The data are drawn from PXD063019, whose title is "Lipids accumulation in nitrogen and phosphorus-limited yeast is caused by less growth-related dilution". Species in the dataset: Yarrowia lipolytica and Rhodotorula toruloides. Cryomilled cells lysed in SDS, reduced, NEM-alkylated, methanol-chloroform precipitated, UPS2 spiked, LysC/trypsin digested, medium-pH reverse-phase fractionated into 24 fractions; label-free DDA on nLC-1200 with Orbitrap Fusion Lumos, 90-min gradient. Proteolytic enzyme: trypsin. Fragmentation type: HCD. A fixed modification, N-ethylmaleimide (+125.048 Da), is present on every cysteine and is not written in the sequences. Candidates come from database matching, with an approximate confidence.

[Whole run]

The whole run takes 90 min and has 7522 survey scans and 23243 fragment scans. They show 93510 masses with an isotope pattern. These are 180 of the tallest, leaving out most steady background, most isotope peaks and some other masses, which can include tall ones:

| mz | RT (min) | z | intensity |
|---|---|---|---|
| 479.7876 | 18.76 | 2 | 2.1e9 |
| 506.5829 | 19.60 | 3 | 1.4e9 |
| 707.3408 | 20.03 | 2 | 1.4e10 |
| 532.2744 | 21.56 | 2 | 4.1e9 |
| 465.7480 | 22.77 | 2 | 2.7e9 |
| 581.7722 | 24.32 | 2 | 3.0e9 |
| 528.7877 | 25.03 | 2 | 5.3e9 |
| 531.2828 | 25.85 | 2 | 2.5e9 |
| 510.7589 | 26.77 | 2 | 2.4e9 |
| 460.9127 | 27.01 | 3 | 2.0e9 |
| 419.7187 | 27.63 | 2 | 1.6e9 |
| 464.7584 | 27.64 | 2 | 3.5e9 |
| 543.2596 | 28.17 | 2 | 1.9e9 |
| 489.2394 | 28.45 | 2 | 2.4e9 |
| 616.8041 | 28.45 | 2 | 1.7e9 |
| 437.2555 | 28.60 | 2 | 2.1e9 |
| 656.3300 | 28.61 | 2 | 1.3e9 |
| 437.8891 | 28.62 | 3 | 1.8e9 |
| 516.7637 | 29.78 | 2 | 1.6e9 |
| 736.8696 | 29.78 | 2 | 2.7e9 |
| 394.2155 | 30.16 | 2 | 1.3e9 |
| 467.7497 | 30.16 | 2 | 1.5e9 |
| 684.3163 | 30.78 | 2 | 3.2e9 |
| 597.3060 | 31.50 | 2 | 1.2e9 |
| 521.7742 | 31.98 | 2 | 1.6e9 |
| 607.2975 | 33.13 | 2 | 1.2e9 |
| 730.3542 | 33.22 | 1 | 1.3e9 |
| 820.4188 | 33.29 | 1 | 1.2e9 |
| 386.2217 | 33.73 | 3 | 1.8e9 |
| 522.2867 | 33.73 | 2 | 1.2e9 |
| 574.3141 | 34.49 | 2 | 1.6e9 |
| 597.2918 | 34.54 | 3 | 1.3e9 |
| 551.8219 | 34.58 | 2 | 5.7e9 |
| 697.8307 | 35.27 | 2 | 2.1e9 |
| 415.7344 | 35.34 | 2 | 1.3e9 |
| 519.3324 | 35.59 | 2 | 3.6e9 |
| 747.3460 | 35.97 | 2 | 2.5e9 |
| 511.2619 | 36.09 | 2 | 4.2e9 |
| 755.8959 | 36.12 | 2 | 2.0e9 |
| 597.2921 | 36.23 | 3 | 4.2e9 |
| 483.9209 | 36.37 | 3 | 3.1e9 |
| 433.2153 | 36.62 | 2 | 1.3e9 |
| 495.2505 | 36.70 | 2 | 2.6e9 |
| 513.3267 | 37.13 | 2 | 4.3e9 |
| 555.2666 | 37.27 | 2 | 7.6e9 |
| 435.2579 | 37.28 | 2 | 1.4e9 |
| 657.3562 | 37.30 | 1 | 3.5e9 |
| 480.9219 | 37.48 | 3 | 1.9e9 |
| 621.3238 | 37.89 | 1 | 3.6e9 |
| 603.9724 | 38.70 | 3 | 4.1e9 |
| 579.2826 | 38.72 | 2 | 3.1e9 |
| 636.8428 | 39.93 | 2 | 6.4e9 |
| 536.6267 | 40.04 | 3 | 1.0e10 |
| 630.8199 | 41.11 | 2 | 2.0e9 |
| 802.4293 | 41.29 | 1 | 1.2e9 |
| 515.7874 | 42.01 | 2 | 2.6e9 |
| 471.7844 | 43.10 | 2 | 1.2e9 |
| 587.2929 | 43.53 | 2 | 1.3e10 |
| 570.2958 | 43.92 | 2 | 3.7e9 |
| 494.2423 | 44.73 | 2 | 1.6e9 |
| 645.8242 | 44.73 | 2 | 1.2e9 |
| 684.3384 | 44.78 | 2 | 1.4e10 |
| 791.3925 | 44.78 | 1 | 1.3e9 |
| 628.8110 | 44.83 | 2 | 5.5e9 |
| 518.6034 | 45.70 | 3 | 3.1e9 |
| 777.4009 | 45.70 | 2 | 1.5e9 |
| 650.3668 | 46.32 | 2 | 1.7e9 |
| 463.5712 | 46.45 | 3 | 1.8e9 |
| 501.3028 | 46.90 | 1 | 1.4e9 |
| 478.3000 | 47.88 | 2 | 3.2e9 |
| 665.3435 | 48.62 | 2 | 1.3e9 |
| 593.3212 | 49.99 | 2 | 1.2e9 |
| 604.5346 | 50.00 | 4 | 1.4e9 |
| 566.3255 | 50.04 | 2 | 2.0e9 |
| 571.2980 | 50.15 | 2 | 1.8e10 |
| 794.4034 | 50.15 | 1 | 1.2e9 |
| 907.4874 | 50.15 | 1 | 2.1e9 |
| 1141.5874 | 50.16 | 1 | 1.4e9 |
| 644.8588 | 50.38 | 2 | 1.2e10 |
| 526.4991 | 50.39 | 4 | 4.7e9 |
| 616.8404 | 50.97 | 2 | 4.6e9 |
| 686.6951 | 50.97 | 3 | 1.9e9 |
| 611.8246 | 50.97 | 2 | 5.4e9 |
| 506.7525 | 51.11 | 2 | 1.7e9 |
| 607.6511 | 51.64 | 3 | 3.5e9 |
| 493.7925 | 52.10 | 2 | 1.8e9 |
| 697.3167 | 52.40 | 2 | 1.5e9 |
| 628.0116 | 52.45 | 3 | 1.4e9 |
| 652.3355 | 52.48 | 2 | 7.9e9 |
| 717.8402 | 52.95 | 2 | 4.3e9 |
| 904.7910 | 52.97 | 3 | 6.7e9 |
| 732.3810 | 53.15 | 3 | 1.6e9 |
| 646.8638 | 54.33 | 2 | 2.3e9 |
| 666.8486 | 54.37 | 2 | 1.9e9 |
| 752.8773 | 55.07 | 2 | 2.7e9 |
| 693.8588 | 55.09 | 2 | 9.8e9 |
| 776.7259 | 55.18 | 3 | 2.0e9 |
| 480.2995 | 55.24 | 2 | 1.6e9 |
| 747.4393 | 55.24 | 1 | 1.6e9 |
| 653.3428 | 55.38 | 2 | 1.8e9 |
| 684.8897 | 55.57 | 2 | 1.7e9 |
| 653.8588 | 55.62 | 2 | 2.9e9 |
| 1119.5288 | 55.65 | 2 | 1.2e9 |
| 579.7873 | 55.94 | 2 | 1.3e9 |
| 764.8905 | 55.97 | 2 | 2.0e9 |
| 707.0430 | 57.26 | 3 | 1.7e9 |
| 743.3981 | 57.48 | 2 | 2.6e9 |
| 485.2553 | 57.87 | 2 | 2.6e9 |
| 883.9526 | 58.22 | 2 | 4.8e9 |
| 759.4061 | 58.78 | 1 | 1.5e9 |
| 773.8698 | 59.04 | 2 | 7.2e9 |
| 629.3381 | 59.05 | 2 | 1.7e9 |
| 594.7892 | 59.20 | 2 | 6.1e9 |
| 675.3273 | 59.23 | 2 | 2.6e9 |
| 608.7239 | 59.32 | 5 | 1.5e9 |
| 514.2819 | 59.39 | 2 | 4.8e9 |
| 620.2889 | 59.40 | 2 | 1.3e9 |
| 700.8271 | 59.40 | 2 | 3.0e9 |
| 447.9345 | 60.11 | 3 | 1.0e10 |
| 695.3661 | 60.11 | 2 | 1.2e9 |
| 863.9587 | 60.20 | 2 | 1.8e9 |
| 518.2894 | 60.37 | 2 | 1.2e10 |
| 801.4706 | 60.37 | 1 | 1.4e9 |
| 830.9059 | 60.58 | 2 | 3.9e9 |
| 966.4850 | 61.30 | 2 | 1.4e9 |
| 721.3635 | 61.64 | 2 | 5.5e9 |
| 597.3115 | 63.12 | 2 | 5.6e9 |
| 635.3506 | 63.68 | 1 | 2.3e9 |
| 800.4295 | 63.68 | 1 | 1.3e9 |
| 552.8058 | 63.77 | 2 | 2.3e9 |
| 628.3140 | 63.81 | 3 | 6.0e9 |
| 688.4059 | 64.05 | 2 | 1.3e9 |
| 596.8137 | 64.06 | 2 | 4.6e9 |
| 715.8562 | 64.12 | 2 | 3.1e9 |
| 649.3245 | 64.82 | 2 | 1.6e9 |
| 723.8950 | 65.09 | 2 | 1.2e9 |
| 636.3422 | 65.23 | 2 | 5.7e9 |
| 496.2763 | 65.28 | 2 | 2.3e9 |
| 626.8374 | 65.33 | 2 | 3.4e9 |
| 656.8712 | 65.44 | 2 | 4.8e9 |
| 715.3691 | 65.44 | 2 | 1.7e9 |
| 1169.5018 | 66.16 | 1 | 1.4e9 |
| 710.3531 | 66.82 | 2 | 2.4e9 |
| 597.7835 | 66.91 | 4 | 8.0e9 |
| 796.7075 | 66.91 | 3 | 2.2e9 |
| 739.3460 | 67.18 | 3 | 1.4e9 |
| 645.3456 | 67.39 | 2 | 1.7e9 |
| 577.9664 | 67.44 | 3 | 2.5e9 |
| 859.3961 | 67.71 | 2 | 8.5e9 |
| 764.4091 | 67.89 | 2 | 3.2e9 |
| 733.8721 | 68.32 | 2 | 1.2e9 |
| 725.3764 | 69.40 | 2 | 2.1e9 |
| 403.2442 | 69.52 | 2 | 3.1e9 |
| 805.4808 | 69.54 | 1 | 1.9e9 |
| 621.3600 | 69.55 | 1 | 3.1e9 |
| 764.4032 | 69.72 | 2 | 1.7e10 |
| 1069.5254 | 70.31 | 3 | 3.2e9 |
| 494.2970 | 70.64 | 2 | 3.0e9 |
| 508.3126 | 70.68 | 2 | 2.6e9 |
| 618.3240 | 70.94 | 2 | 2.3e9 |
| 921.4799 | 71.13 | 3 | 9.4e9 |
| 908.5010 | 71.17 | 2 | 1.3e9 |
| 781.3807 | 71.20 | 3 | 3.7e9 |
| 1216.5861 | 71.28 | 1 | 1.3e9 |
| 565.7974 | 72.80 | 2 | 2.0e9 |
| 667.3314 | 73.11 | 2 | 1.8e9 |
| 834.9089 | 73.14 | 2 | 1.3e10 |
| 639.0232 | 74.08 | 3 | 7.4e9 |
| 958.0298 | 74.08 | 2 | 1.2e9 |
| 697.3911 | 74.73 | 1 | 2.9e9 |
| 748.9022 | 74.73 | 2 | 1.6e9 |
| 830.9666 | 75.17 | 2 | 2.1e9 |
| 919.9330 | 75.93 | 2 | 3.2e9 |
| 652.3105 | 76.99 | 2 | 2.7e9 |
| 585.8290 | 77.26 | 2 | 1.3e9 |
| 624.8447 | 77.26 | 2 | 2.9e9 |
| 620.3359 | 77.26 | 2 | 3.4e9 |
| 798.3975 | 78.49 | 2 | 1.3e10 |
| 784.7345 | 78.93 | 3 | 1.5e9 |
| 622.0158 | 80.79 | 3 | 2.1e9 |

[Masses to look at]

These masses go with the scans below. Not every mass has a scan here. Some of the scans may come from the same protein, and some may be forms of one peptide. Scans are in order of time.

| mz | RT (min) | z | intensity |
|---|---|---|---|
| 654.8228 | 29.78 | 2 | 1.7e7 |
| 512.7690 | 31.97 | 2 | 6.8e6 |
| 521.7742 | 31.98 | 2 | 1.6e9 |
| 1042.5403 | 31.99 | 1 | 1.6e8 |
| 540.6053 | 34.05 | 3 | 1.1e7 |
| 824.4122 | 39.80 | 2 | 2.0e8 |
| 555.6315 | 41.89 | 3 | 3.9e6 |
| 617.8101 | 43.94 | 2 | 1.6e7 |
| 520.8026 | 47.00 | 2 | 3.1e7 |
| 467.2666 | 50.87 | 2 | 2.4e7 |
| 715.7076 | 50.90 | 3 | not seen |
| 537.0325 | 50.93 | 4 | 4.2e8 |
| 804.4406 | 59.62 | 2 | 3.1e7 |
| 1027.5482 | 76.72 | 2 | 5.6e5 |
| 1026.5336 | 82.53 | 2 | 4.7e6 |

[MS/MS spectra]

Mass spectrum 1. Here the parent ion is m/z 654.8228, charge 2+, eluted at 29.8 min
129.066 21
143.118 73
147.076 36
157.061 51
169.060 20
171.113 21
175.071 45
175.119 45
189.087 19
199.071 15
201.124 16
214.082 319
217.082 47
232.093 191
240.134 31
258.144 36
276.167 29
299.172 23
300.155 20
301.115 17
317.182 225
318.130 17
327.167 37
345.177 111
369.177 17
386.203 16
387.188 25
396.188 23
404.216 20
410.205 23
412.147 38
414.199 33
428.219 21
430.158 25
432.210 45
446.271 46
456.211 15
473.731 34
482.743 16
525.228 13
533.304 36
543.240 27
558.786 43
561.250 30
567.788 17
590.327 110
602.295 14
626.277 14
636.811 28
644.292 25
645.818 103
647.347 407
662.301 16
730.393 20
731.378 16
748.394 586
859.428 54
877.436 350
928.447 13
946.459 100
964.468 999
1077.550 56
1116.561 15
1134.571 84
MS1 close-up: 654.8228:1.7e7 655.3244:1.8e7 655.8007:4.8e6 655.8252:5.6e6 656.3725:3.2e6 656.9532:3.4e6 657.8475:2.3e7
Labelled peaks: 175.119: y1, 276.167: y2, 446.271: y4, 533.304: y5, 590.327: y6, 647.347: y7, 748.394: y8, 877.436: y9, 964.468: y10, 482.743: y10²⁺, 1077.550: y11, 1134.571: y12, 567.788: y12²⁺, 175.071: b2, 232.093: b3, 345.177: b4, 432.210: b5, 561.250: b6, 662.301: b7, 730.393: y8-H2O, 859.428: y9-H2O, 946.459: y10-H2O, 473.731: y10-H2O²⁺, 1116.561: y12-H2O, 558.786: y12-H2O²⁺, 602.295: y13-H2O²⁺, 157.061: b2-H2O, 214.082: b3-H2O, 327.167: b4-H2O, 414.199: b5-H2O, 543.240: b6-H2O, 644.292: b7-H2O, 147.076: a2, 317.182: a4, 404.216: a5, 645.818: precursor-H2O²⁺, 143.118: internal GL-CO, 171.113: internal GL, 189.087: internal SE-CO, 199.071: internal SE-H2O, 201.124: internal LS, 217.082: internal SE, 240.134: internal SGL-H2O, 258.144: internal SGL, 318.130: internal SET, 387.188: internal GLSE
Proposed peptide: SSGLSETGGSGLTR (0.99)
Protein: RHTO0S09e02894g1_1 (RHTO0S_09e02894g, A0A061B3E1)

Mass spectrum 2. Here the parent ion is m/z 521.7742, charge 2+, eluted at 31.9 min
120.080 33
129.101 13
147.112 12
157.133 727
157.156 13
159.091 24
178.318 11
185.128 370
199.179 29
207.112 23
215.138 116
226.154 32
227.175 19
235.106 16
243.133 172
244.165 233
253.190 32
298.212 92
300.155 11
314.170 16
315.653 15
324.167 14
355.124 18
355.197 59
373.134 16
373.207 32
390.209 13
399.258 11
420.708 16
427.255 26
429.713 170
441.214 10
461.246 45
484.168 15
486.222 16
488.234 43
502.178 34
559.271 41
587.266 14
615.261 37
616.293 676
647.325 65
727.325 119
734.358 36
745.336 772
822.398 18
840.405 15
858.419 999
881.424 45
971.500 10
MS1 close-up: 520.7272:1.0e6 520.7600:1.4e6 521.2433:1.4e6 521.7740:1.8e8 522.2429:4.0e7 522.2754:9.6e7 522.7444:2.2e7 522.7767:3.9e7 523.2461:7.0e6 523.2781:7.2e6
Labelled peaks: 147.112: y1, 244.165: y2, 373.207: y3, 488.234: y4, 559.271: y5, 616.293: y6, 745.336: y7, 858.419: y8, 429.713: y8²⁺, 971.500: y9, 185.128: b2, 298.212: b3, 427.255: b4, 129.101: y1-H2O, 226.154: y2-H2O, 355.197: y3-H2O, 727.325: y7-H2O, 840.405: y8-H2O, 420.708: y8-H2O²⁺, 157.133: a2, 399.258: a4, 199.179: internal II-CO, 215.138: internal IE-CO, 227.175: internal II, 243.133: internal IE, 300.155: internal IEG, 373.134: internal EGAD
Proposed peptide: AIIEGADEPK (0.99)
Protein: BY PROTMAP: gi|472580335|gb|EMS18145.1| nucleosome assembly protein 1-like 1 [Rhodosporidium toruloides NP11] gi|647398398|emb|CDR42257.1| RHTO0S06e11760g2_1 [Rhodosporidium toruloides] (FGENESH: predicted gene_3.653, A0A0K3CGQ9)

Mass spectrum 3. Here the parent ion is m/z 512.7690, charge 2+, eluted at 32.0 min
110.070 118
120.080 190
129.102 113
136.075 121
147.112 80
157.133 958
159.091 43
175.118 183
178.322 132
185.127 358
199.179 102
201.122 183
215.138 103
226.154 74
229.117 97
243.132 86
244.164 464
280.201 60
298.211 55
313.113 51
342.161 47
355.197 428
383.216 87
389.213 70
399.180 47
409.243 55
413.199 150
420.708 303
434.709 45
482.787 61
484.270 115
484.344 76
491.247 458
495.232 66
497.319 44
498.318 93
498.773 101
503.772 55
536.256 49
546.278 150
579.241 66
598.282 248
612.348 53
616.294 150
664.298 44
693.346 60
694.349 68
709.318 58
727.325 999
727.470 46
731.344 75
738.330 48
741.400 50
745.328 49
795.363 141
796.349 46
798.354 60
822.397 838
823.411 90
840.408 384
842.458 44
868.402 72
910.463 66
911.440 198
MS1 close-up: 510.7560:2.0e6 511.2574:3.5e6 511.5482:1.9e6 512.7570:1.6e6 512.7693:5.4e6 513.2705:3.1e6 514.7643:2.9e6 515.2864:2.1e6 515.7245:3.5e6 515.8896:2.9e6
Labelled peaks: 147.112: y1, 244.164: y2, 616.294: y6, 727.325: y7, 840.408: y8, 420.708: y8²⁺, 185.127: b2, 298.211: b3, 409.243: b4, 129.102: y1-H2O, 226.154: y2-H2O, 355.197: y3-H2O, 598.282: y6-H2O, 709.318: y7-H2O, 822.397: y8-H2O, 280.201: b3-H2O, 157.133: a2
Proposed peptide: AIIE(-h2o)GADEPK (0.45) or AIIEGADE(-h2o)PK (0.25) or AIIEGAD(-h2o)EPK (0.20)
Positional isomers that this scan does not fully resolve.
Protein: BY PROTMAP: gi|472580335|gb|EMS18145.1| nucleosome assembly protein 1-like 1 [Rhodosporidium toruloides NP11] gi|647398398|emb|CDR42257.1| RHTO0S06e11760g2_1 [Rhodosporidium toruloides] (FGENESH: predicted gene_3.653, A0A0K3CGQ9)

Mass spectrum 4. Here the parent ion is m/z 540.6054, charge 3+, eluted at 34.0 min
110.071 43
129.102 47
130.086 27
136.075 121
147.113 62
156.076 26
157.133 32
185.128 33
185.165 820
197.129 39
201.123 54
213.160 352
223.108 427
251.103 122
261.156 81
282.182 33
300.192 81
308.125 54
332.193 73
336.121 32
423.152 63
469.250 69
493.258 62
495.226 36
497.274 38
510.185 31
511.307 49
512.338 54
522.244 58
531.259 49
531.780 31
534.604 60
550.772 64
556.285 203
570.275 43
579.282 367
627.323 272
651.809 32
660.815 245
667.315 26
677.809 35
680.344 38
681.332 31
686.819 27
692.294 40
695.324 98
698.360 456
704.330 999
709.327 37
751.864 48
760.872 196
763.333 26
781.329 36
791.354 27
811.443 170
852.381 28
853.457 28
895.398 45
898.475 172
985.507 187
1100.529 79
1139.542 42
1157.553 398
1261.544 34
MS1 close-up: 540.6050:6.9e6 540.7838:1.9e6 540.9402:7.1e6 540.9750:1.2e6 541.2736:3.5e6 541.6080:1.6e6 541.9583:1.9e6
Labelled peaks: 147.113: y1, 261.156: y2, 332.193: y3, 469.250: y4, 556.285: y5, 627.323: y6, 698.360: y7, 811.443: y8, 898.475: y9, 985.507: y10, 493.258: y10²⁺, 1100.529: y11, 550.772: y11²⁺, 1157.553: y12, 579.282: y12²⁺, 660.815: y13²⁺, 704.330: y14²⁺, 760.872: y15²⁺, 213.160: b2, 300.192: b3, 129.102: y1-H2O, 130.086: y1-NH3, 681.332: y7-NH3, 1139.542: y12-H2O, 570.275: y12-H2O²⁺, 651.809: y13-H2O²⁺, 695.324: y14-H2O²⁺, 751.864: y15-H2O²⁺, 282.182: b3-H2O, 791.354: b8-H2O, 185.165: a2, 534.604: precursor-H2O³⁺, 157.133: internal LA-CO, 185.128: internal LA, 201.123: internal LS, 223.108: internal SY-CO, 251.103: internal SY, 308.125: internal SYG, 336.121: internal YGD, 423.152: internal SYGD, 110.071: immonium H, 136.075: immonium Y
Proposed peptide: VLSYGDSSLAASHANK (0.99)
Protein: Extracellular metalloproteinase (FGENESH: predicted gene_2.342, A0A0K3C9K7)

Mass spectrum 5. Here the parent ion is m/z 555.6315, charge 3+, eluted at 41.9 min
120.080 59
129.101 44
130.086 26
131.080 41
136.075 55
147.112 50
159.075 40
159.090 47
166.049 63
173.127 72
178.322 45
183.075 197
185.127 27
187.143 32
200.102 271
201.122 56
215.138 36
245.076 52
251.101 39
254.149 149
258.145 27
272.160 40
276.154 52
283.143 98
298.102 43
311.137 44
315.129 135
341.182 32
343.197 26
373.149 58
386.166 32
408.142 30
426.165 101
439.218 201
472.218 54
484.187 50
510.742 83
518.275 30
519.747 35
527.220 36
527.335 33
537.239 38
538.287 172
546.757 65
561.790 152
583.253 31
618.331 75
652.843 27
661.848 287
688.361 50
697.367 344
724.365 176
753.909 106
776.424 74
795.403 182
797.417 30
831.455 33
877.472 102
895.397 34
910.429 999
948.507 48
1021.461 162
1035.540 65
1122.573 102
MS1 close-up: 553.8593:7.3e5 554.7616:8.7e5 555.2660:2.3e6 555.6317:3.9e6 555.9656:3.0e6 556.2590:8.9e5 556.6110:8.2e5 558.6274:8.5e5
Labelled peaks: 147.112: y1, 776.424: y7, 877.472: y8, 948.507: y9, 1035.540: y10, 518.275: y10²⁺, 1122.573: y11, 561.790: y11²⁺, 618.331: y12²⁺, 661.848: y13²⁺, 697.367: y14²⁺, 753.909: y15²⁺, 797.417: y16²⁺, 159.075: b2, 272.160: b3, 343.197: b4, 129.101: y1-H2O, 130.086: y1-NH3, 652.843: y13-H2O²⁺, 688.361: y14-H2O²⁺, 254.149: b3-H2O, 131.080: a2
Proposed peptide: ASLASLSSATGESSIRK (0.99)
Protein: Extracellular metalloproteinase (FGENESH: predicted gene_2.342, A0A0K3C9K7)
Likely interfering peptide: AQDAWVYEK (2+), giving 200.102: b2, 276.154: y2, 315.129: b3, 386.166: b4, 439.218: y3, 538.287: y4, 724.365: y5, 795.403: y6, 910.429: y7

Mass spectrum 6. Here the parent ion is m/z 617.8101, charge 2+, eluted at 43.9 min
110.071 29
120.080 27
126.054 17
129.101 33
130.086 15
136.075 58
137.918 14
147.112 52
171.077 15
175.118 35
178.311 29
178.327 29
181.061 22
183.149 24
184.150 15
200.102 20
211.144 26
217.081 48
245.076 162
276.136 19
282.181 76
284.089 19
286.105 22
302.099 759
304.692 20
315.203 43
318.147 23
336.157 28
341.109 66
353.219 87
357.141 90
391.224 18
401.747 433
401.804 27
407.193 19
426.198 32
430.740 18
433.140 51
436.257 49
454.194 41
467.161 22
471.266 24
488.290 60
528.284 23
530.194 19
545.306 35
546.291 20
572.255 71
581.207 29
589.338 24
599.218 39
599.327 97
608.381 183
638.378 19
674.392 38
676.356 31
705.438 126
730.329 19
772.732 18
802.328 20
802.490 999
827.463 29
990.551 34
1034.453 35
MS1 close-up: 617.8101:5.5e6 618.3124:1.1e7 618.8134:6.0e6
Labelled peaks: 147.112: y1, 315.203: y3, 608.381: y6, 304.692: y6²⁺, 705.438: y7, 353.219: y7²⁺, 802.490: y8, 401.747: y8²⁺, 990.551: y10, 245.076: b2, 302.099: b3, 433.140: b4, 530.194: b5, 129.101: y1-H2O, 130.086: y1-NH3, 284.089: b3-H2O, 217.081: a2, 488.290: internal PPPPV
Proposed peptide: DEGMPPPPVPAK (0.99)
Protein: Mediator complex subunit 16 C-terminal domain-containing protein (FGENESH: predicted gene_7.519, A0A0K3CHA9)

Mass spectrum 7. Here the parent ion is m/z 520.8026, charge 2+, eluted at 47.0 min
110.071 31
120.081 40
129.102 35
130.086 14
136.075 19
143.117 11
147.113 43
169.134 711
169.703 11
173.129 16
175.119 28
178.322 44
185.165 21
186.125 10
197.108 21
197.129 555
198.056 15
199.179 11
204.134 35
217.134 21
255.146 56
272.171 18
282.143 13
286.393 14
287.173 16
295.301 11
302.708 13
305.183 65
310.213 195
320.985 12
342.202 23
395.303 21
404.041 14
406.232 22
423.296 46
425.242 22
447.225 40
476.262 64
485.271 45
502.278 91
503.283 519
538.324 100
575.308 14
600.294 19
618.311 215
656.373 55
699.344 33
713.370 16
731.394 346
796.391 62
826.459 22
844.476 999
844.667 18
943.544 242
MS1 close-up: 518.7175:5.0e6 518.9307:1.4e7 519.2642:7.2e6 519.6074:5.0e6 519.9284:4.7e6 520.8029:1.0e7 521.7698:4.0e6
Labelled peaks: 147.113: y1, 204.134: y2, 305.183: y3, 406.232: y4, 503.283: y5, 618.311: y6, 731.394: y7, 844.476: y8, 943.544: y9, 197.129: b2, 310.213: b3, 423.296: b4, 538.324: b5, 129.102: y1-H2O, 130.086: y1-NH3, 186.125: y2-H2O, 287.173: y3-H2O, 485.271: y5-H2O, 600.294: y6-H2O, 169.134: a2, 395.303: a4, 342.202: internal LLD
Proposed peptide: PVLLDPTTGK (0.99)
Protein: Acetyl-coenzyme A synthetase (AAT19DRAFT_14597, A0A2T0A8A9)

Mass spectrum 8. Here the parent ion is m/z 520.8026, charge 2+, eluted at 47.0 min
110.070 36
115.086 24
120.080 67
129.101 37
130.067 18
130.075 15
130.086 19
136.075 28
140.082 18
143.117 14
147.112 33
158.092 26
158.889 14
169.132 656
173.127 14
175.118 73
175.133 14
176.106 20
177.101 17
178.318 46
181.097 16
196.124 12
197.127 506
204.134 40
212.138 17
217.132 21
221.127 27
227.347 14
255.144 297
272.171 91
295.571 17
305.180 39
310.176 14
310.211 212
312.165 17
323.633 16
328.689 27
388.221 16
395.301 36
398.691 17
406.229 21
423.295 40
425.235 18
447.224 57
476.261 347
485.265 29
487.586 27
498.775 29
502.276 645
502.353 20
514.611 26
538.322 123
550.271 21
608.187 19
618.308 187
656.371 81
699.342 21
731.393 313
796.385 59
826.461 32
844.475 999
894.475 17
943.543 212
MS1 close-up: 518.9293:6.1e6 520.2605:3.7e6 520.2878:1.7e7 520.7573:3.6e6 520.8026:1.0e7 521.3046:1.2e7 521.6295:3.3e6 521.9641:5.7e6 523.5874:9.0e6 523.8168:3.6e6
Same precursor as scan 7 and at about the same time. Recurring here: scan 7's y1, y2, y3, y4, y6, y7, y8 and y9.
Labelled peaks: 147.112: y1, 204.134: y2, 305.180: y3, 406.229: y4, 618.308: y6, 731.393: y7, 844.475: y8, 943.543: y9, 197.127: b2, 310.211: b3, 423.295: b4, 538.322: b5, 129.101: y1-H2O, 130.086: y1-NH3, 388.221: y4-H2O, 826.461: y8-H2O, 169.132: a2, 395.301: a4
Proposed peptide: PVLLDPTTGK (0.99)
Protein: Acetyl-coenzyme A synthetase (AAT19DRAFT_14597, A0A2T0A8A9)

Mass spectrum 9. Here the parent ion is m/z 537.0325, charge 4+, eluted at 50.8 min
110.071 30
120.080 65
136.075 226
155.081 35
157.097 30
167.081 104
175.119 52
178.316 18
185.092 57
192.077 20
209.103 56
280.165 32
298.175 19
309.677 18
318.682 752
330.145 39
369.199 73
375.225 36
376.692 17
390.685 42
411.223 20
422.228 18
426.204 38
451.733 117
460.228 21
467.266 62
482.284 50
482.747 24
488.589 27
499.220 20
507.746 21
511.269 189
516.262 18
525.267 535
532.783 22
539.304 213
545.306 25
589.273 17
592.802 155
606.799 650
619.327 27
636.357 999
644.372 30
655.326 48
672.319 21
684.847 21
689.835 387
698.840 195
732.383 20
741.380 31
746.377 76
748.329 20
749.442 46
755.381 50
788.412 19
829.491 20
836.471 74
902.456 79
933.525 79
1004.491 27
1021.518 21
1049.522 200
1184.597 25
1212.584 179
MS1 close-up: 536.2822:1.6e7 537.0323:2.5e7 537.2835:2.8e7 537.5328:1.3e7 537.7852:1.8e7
Labelled peaks: 175.119: y1, 369.199: y3, 482.284: y4, 539.304: y5, 636.357: y6, 318.682: y6²⁺, 749.442: y7, 375.225: y7²⁺, 836.471: y8, 933.525: y9, 467.266: y9²⁺, 209.103: b2, 422.228: b4, 788.412: b8, 902.456: b10, 451.733: b10²⁺, 1049.522: b11, 525.267: b11²⁺, 1212.584: b12, 606.799: b12²⁺, 655.326: b13²⁺, 698.840: b14²⁺, 755.381: b15²⁺, 619.327: y6-NH3, 516.262: b11-H2O²⁺, 689.835: b14-H2O²⁺, 746.377: b15-H2O²⁺, 1184.597: a12, 155.081: internal PG, 157.097: internal PS-CO, 167.081: internal PS-H2O, 185.092: internal PS, 280.165: internal PSL-H2O, 298.175: internal PSL, 110.071: immonium H, 120.080: immonium F, 136.075: immonium Y
Proposed peptide: AHGRPTPAGGFYPSLPGLGHR (0.99)
Protein: RHTO0S10e04676g1_1 (RHTO0S_10e04676g, A0A061BB19)

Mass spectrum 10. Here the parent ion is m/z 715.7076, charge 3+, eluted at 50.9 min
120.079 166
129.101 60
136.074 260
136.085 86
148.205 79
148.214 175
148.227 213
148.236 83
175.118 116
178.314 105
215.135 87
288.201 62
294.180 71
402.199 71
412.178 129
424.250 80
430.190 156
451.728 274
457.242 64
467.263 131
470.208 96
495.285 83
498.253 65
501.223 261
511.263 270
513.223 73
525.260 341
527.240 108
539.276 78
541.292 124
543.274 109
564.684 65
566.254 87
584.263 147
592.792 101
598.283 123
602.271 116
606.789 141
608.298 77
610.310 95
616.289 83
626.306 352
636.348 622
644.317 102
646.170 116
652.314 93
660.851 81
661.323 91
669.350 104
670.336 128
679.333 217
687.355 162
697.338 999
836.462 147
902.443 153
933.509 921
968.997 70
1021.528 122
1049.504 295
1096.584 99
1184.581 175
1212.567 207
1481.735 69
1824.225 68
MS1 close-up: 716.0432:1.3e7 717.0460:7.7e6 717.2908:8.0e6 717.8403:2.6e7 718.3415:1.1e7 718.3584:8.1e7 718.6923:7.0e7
The same neutral mass as scan 9, in a different charge state and at about the same time. The peaks in common include that scan's b11²⁺, b12, b12²⁺, y1, y6, y8, y9 and y9²⁺.
Labelled peaks: 175.118: y1, 636.348: y6, 836.462: y8, 933.509: y9, 467.263: y9²⁺, 1096.584: y10, 679.333: y13²⁺, 968.997: y19²⁺, 902.443: b10, 451.728: b10²⁺, 1049.504: b11, 525.260: b11²⁺, 1212.567: b12, 606.789: b12²⁺, 670.336: y13-H2O²⁺, 598.283: b12-NH3²⁺, 1184.581: a12, 120.079: immonium F, 136.074: immonium Y
Proposed peptide: AHGRPTPAGGFYPSLPGLGHR (0.90)
Protein: RHTO0S10e04676g1_1 (RHTO0S_10e04676g, A0A061BB19)

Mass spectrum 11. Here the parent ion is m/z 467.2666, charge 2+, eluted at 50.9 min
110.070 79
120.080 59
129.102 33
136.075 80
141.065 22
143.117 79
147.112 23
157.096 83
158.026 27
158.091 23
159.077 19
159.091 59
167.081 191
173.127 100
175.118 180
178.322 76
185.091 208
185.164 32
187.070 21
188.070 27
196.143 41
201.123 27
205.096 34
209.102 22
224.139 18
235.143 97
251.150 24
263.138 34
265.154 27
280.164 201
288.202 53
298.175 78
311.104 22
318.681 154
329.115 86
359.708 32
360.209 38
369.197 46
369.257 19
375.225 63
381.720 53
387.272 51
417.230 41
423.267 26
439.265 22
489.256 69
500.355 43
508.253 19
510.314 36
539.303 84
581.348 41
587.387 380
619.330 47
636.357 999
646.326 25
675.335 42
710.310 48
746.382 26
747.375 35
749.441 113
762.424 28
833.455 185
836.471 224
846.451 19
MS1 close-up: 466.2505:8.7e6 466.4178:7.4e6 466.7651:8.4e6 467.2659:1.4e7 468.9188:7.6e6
Relative to scan 9, the neutral mass is about 1211.58 Da lighter. The peaks in common include scan 9's y1, y3, y5, y6, y6²⁺, y7, y7²⁺ and y8.
Labelled peaks: 175.118: y1, 369.197: y3, 539.303: y5, 636.357: y6, 318.681: y6²⁺, 749.441: y7, 375.225: y7²⁺, 836.471: y8, 185.091: b2, 298.175: b3, 158.091: y1-NH3, 619.330: y6-NH3, 167.081: b2-H2O, 280.164: b3-H2O, 157.096: a2, 173.127: internal SL-CO, 201.123: internal SL, 110.070: immonium H
Proposed peptide: PSLPGLGHR (0.99)
Protein: RHTO0S10e04676g1_1 (RHTO0S_10e04676g, A0A061BB19)

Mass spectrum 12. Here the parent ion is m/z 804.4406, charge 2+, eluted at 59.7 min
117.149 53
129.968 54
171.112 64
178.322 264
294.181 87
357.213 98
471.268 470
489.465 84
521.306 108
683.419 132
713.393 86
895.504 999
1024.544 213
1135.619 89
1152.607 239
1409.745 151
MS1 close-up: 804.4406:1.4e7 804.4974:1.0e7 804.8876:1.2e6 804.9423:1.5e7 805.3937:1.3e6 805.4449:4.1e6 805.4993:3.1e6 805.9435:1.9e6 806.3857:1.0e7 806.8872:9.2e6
Labelled peaks: 471.268: y5, 683.419: y7, 895.504: y9, 1024.544: y10, 1152.607: y11, 1409.745: y14, 713.393: b7, 171.112: internal GL, 357.213: internal VSGL
Proposed peptide: VVSGLQEPDLVPGAAR (0.90)
Protein: RHTO0S09e02894g1_1 (RHTO0S_09e02894g, A0A061B3E1)

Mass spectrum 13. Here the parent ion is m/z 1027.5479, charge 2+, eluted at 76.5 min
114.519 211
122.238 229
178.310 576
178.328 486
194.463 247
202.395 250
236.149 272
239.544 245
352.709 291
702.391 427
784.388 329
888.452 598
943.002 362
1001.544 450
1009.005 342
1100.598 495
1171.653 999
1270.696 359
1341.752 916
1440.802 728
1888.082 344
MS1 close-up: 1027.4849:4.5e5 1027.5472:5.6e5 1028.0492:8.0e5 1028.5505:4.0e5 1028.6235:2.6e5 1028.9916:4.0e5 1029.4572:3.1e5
Labelled peaks: 702.391: y8, 888.452: y10, 1001.544: y11, 1100.598: y12, 1171.653: y13, 1270.696: y14, 1341.752: y15, 1440.802: y16, 784.388: b8
Proposed peptide: EAQEGVVAVAVLADGTGGVGVR (0.90)
Protein: Elongation factor Ts, mitochondrial (FGENESH: predicted gene_17.84, A0A0K3CS77)

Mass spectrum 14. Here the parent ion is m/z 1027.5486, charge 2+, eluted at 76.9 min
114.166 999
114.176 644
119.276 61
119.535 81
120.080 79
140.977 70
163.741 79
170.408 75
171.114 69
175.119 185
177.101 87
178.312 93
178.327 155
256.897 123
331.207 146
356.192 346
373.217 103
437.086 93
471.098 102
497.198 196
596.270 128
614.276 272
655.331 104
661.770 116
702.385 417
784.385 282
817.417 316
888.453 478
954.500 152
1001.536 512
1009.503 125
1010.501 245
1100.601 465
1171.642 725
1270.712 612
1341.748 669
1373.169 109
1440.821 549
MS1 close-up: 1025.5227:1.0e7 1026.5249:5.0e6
The same precursor as scan 13 and at about the same time. Recurring here: scan 13's y8, y10, y11, y12, y13, y14, y15 and y16.
Labelled peaks: 175.119: y1, 331.207: y3, 702.385: y8, 817.417: y9, 888.453: y10, 1001.536: y11, 1100.601: y12, 1171.642: y13, 1270.712: y14, 1341.748: y15, 1440.821: y16, 614.276: b6, 784.385: b8, 954.500: b10, 497.198: b5-H2O, 596.270: b6-H2O, 171.114: internal VA
Proposed peptide: EAQEGVVAVAVLADGTGGVGVR (0.99)
Protein: Elongation factor Ts, mitochondrial (FGENESH: predicted gene_17.84, A0A0K3CS77)

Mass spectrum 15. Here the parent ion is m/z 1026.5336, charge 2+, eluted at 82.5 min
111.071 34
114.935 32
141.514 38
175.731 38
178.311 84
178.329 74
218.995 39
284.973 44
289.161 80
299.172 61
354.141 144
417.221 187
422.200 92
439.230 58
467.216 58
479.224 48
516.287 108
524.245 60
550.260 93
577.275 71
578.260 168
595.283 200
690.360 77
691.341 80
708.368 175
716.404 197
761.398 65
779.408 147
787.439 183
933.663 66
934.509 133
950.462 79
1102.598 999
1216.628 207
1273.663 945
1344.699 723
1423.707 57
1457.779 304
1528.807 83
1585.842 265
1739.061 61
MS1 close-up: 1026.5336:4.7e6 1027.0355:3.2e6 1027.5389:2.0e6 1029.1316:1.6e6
Labelled peaks: 289.161: y2, 417.221: y3, 516.287: y4, 716.404: y6, 787.439: y7, 934.509: y8, 1102.598: y10, 1216.628: y11, 1273.663: y12, 1344.699: y13, 1457.779: y14, 1528.807: y15, 1585.842: y16, 354.141: b4, 524.245: b6, 595.283: b7, 708.368: b8, 779.408: b9, 950.462: b11, 1423.707: b16, 577.275: b7-H2O, 578.260: b7-NH3, 690.360: b8-H2O, 691.341: b8-NH3, 761.398: b9-H2O, 299.172: internal QGL
Proposed peptide: D(-h2o)AQGLGALAGNPAFASLVQNR (0.85)
Protein: BY PROTMAP: gi|472580335|gb|EMS18145.1| nucleosome assembly protein 1-like 1 [Rhodosporidium toruloides NP11] gi|647398398|emb|CDR42257.1| RHTO0S06e11760g2_1 [Rhodosporidium toruloides] (FGENESH: predicted gene_3.653, A0A0K3CGQ9)

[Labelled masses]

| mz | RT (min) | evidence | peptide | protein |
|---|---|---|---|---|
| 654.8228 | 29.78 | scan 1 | SSGLSETGGSGLTR | RHTO0S09e02894g1_1 (A0A061B3E1) |
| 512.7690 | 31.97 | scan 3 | AIIE(-h2o)GADEPK (site uncertain) | BY PROTMAP: gi|472580335|gb|EMS18145.1| nucleosome assembly protein 1-like 1 [Rhodosporidium toruloides NP11] gi|647398398|emb|CDR42257.1| RHTO0S06e11760g2_1 [Rhodosporidium toruloides] (A0A0K3CGQ9) |
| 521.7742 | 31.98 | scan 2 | AIIEGADEPK | BY PROTMAP: gi|472580335|gb|EMS18145.1| nucleosome assembly protein 1-like 1 [Rhodosporidium toruloides NP11] gi|647398398|emb|CDR42257.1| RHTO0S06e11760g2_1 [Rhodosporidium toruloides] (A0A0K3CGQ9) |
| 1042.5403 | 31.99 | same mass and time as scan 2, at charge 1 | AIIEGADEPK | BY PROTMAP: gi|472580335|gb|EMS18145.1| nucleosome assembly protein 1-like 1 [Rhodosporidium toruloides NP11] gi|647398398|emb|CDR42257.1| RHTO0S06e11760g2_1 [Rhodosporidium toruloides] (A0A0K3CGQ9) |
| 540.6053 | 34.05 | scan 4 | VLSYGDSSLAASHANK | Extracellular metalloproteinase (A0A0K3C9K7) |
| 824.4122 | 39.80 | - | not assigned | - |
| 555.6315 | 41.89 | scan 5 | ASLASLSSATGESSIRK | Extracellular metalloproteinase (A0A0K3C9K7) |
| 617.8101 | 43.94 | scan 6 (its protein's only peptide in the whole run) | DEGMPPPPVPAK | Mediator complex subunit 16 C-terminal domain-containing protein (A0A0K3CHA9) (rests on one peptide) |
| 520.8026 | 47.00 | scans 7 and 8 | PVLLDPTTGK | Acetyl-coenzyme A synthetase (A0A2T0A8A9) |
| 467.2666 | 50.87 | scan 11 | PSLPGLGHR | RHTO0S10e04676g1_1 (A0A061BB19) |
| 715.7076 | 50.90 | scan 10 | AHGRPTPAGGFYPSLPGLGHR | RHTO0S10e04676g1_1 (A0A061BB19) |
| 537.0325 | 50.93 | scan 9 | AHGRPTPAGGFYPSLPGLGHR | RHTO0S10e04676g1_1 (A0A061BB19) |
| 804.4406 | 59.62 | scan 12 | VVSGLQEPDLVPGAAR | RHTO0S09e02894g1_1 (A0A061B3E1) |
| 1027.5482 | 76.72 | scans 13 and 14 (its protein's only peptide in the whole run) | EAQEGVVAVAVLADGTGGVGVR | Elongation factor Ts, mitochondrial (A0A0K3CS77) (rests on one peptide) |
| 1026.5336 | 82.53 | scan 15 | D(-h2o)AQGLGALAGNPAFASLVQNR | BY PROTMAP: gi|472580335|gb|EMS18145.1| nucleosome assembly protein 1-like 1 [Rhodosporidium toruloides NP11] gi|647398398|emb|CDR42257.1| RHTO0S06e11760g2_1 [Rhodosporidium toruloides] (A0A0K3CGQ9) |

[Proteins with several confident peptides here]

- Scans 1 and 12: 2 peptides of RHTO0S09e02894g1_1 (RHTO0S_09e02894g, A0A061B3E1). These scans cover residues 274-287 and 605-620 of its 1059 residues.
- Scans 2, 3 and 15: 2 peptides of BY PROTMAP: gi|472580335|gb|EMS18145.1| nucleosome assembly protein 1-like 1 [Rhodosporidium toruloides NP11] gi|647398398|emb|CDR42257.1| RHTO0S06e11760g2_1 [Rhodosporidium toruloides] (FGENESH: predicted gene_3.653, A0A0K3CGQ9). These scans cover residues 59-79 and 143-152 of its 436 residues.
- Scans 4 and 5: 2 peptides of Extracellular metalloproteinase (FGENESH: predicted gene_2.342, A0A0K3C9K7). These scans cover residues 43-59 and 176-191 of its 873 residues.
- Scans 9, 10 and 11: 2 peptides of RHTO0S10e04676g1_1 (RHTO0S_10e04676g, A0A061BB19). These scans cover residues 2-22 of its 56 residues.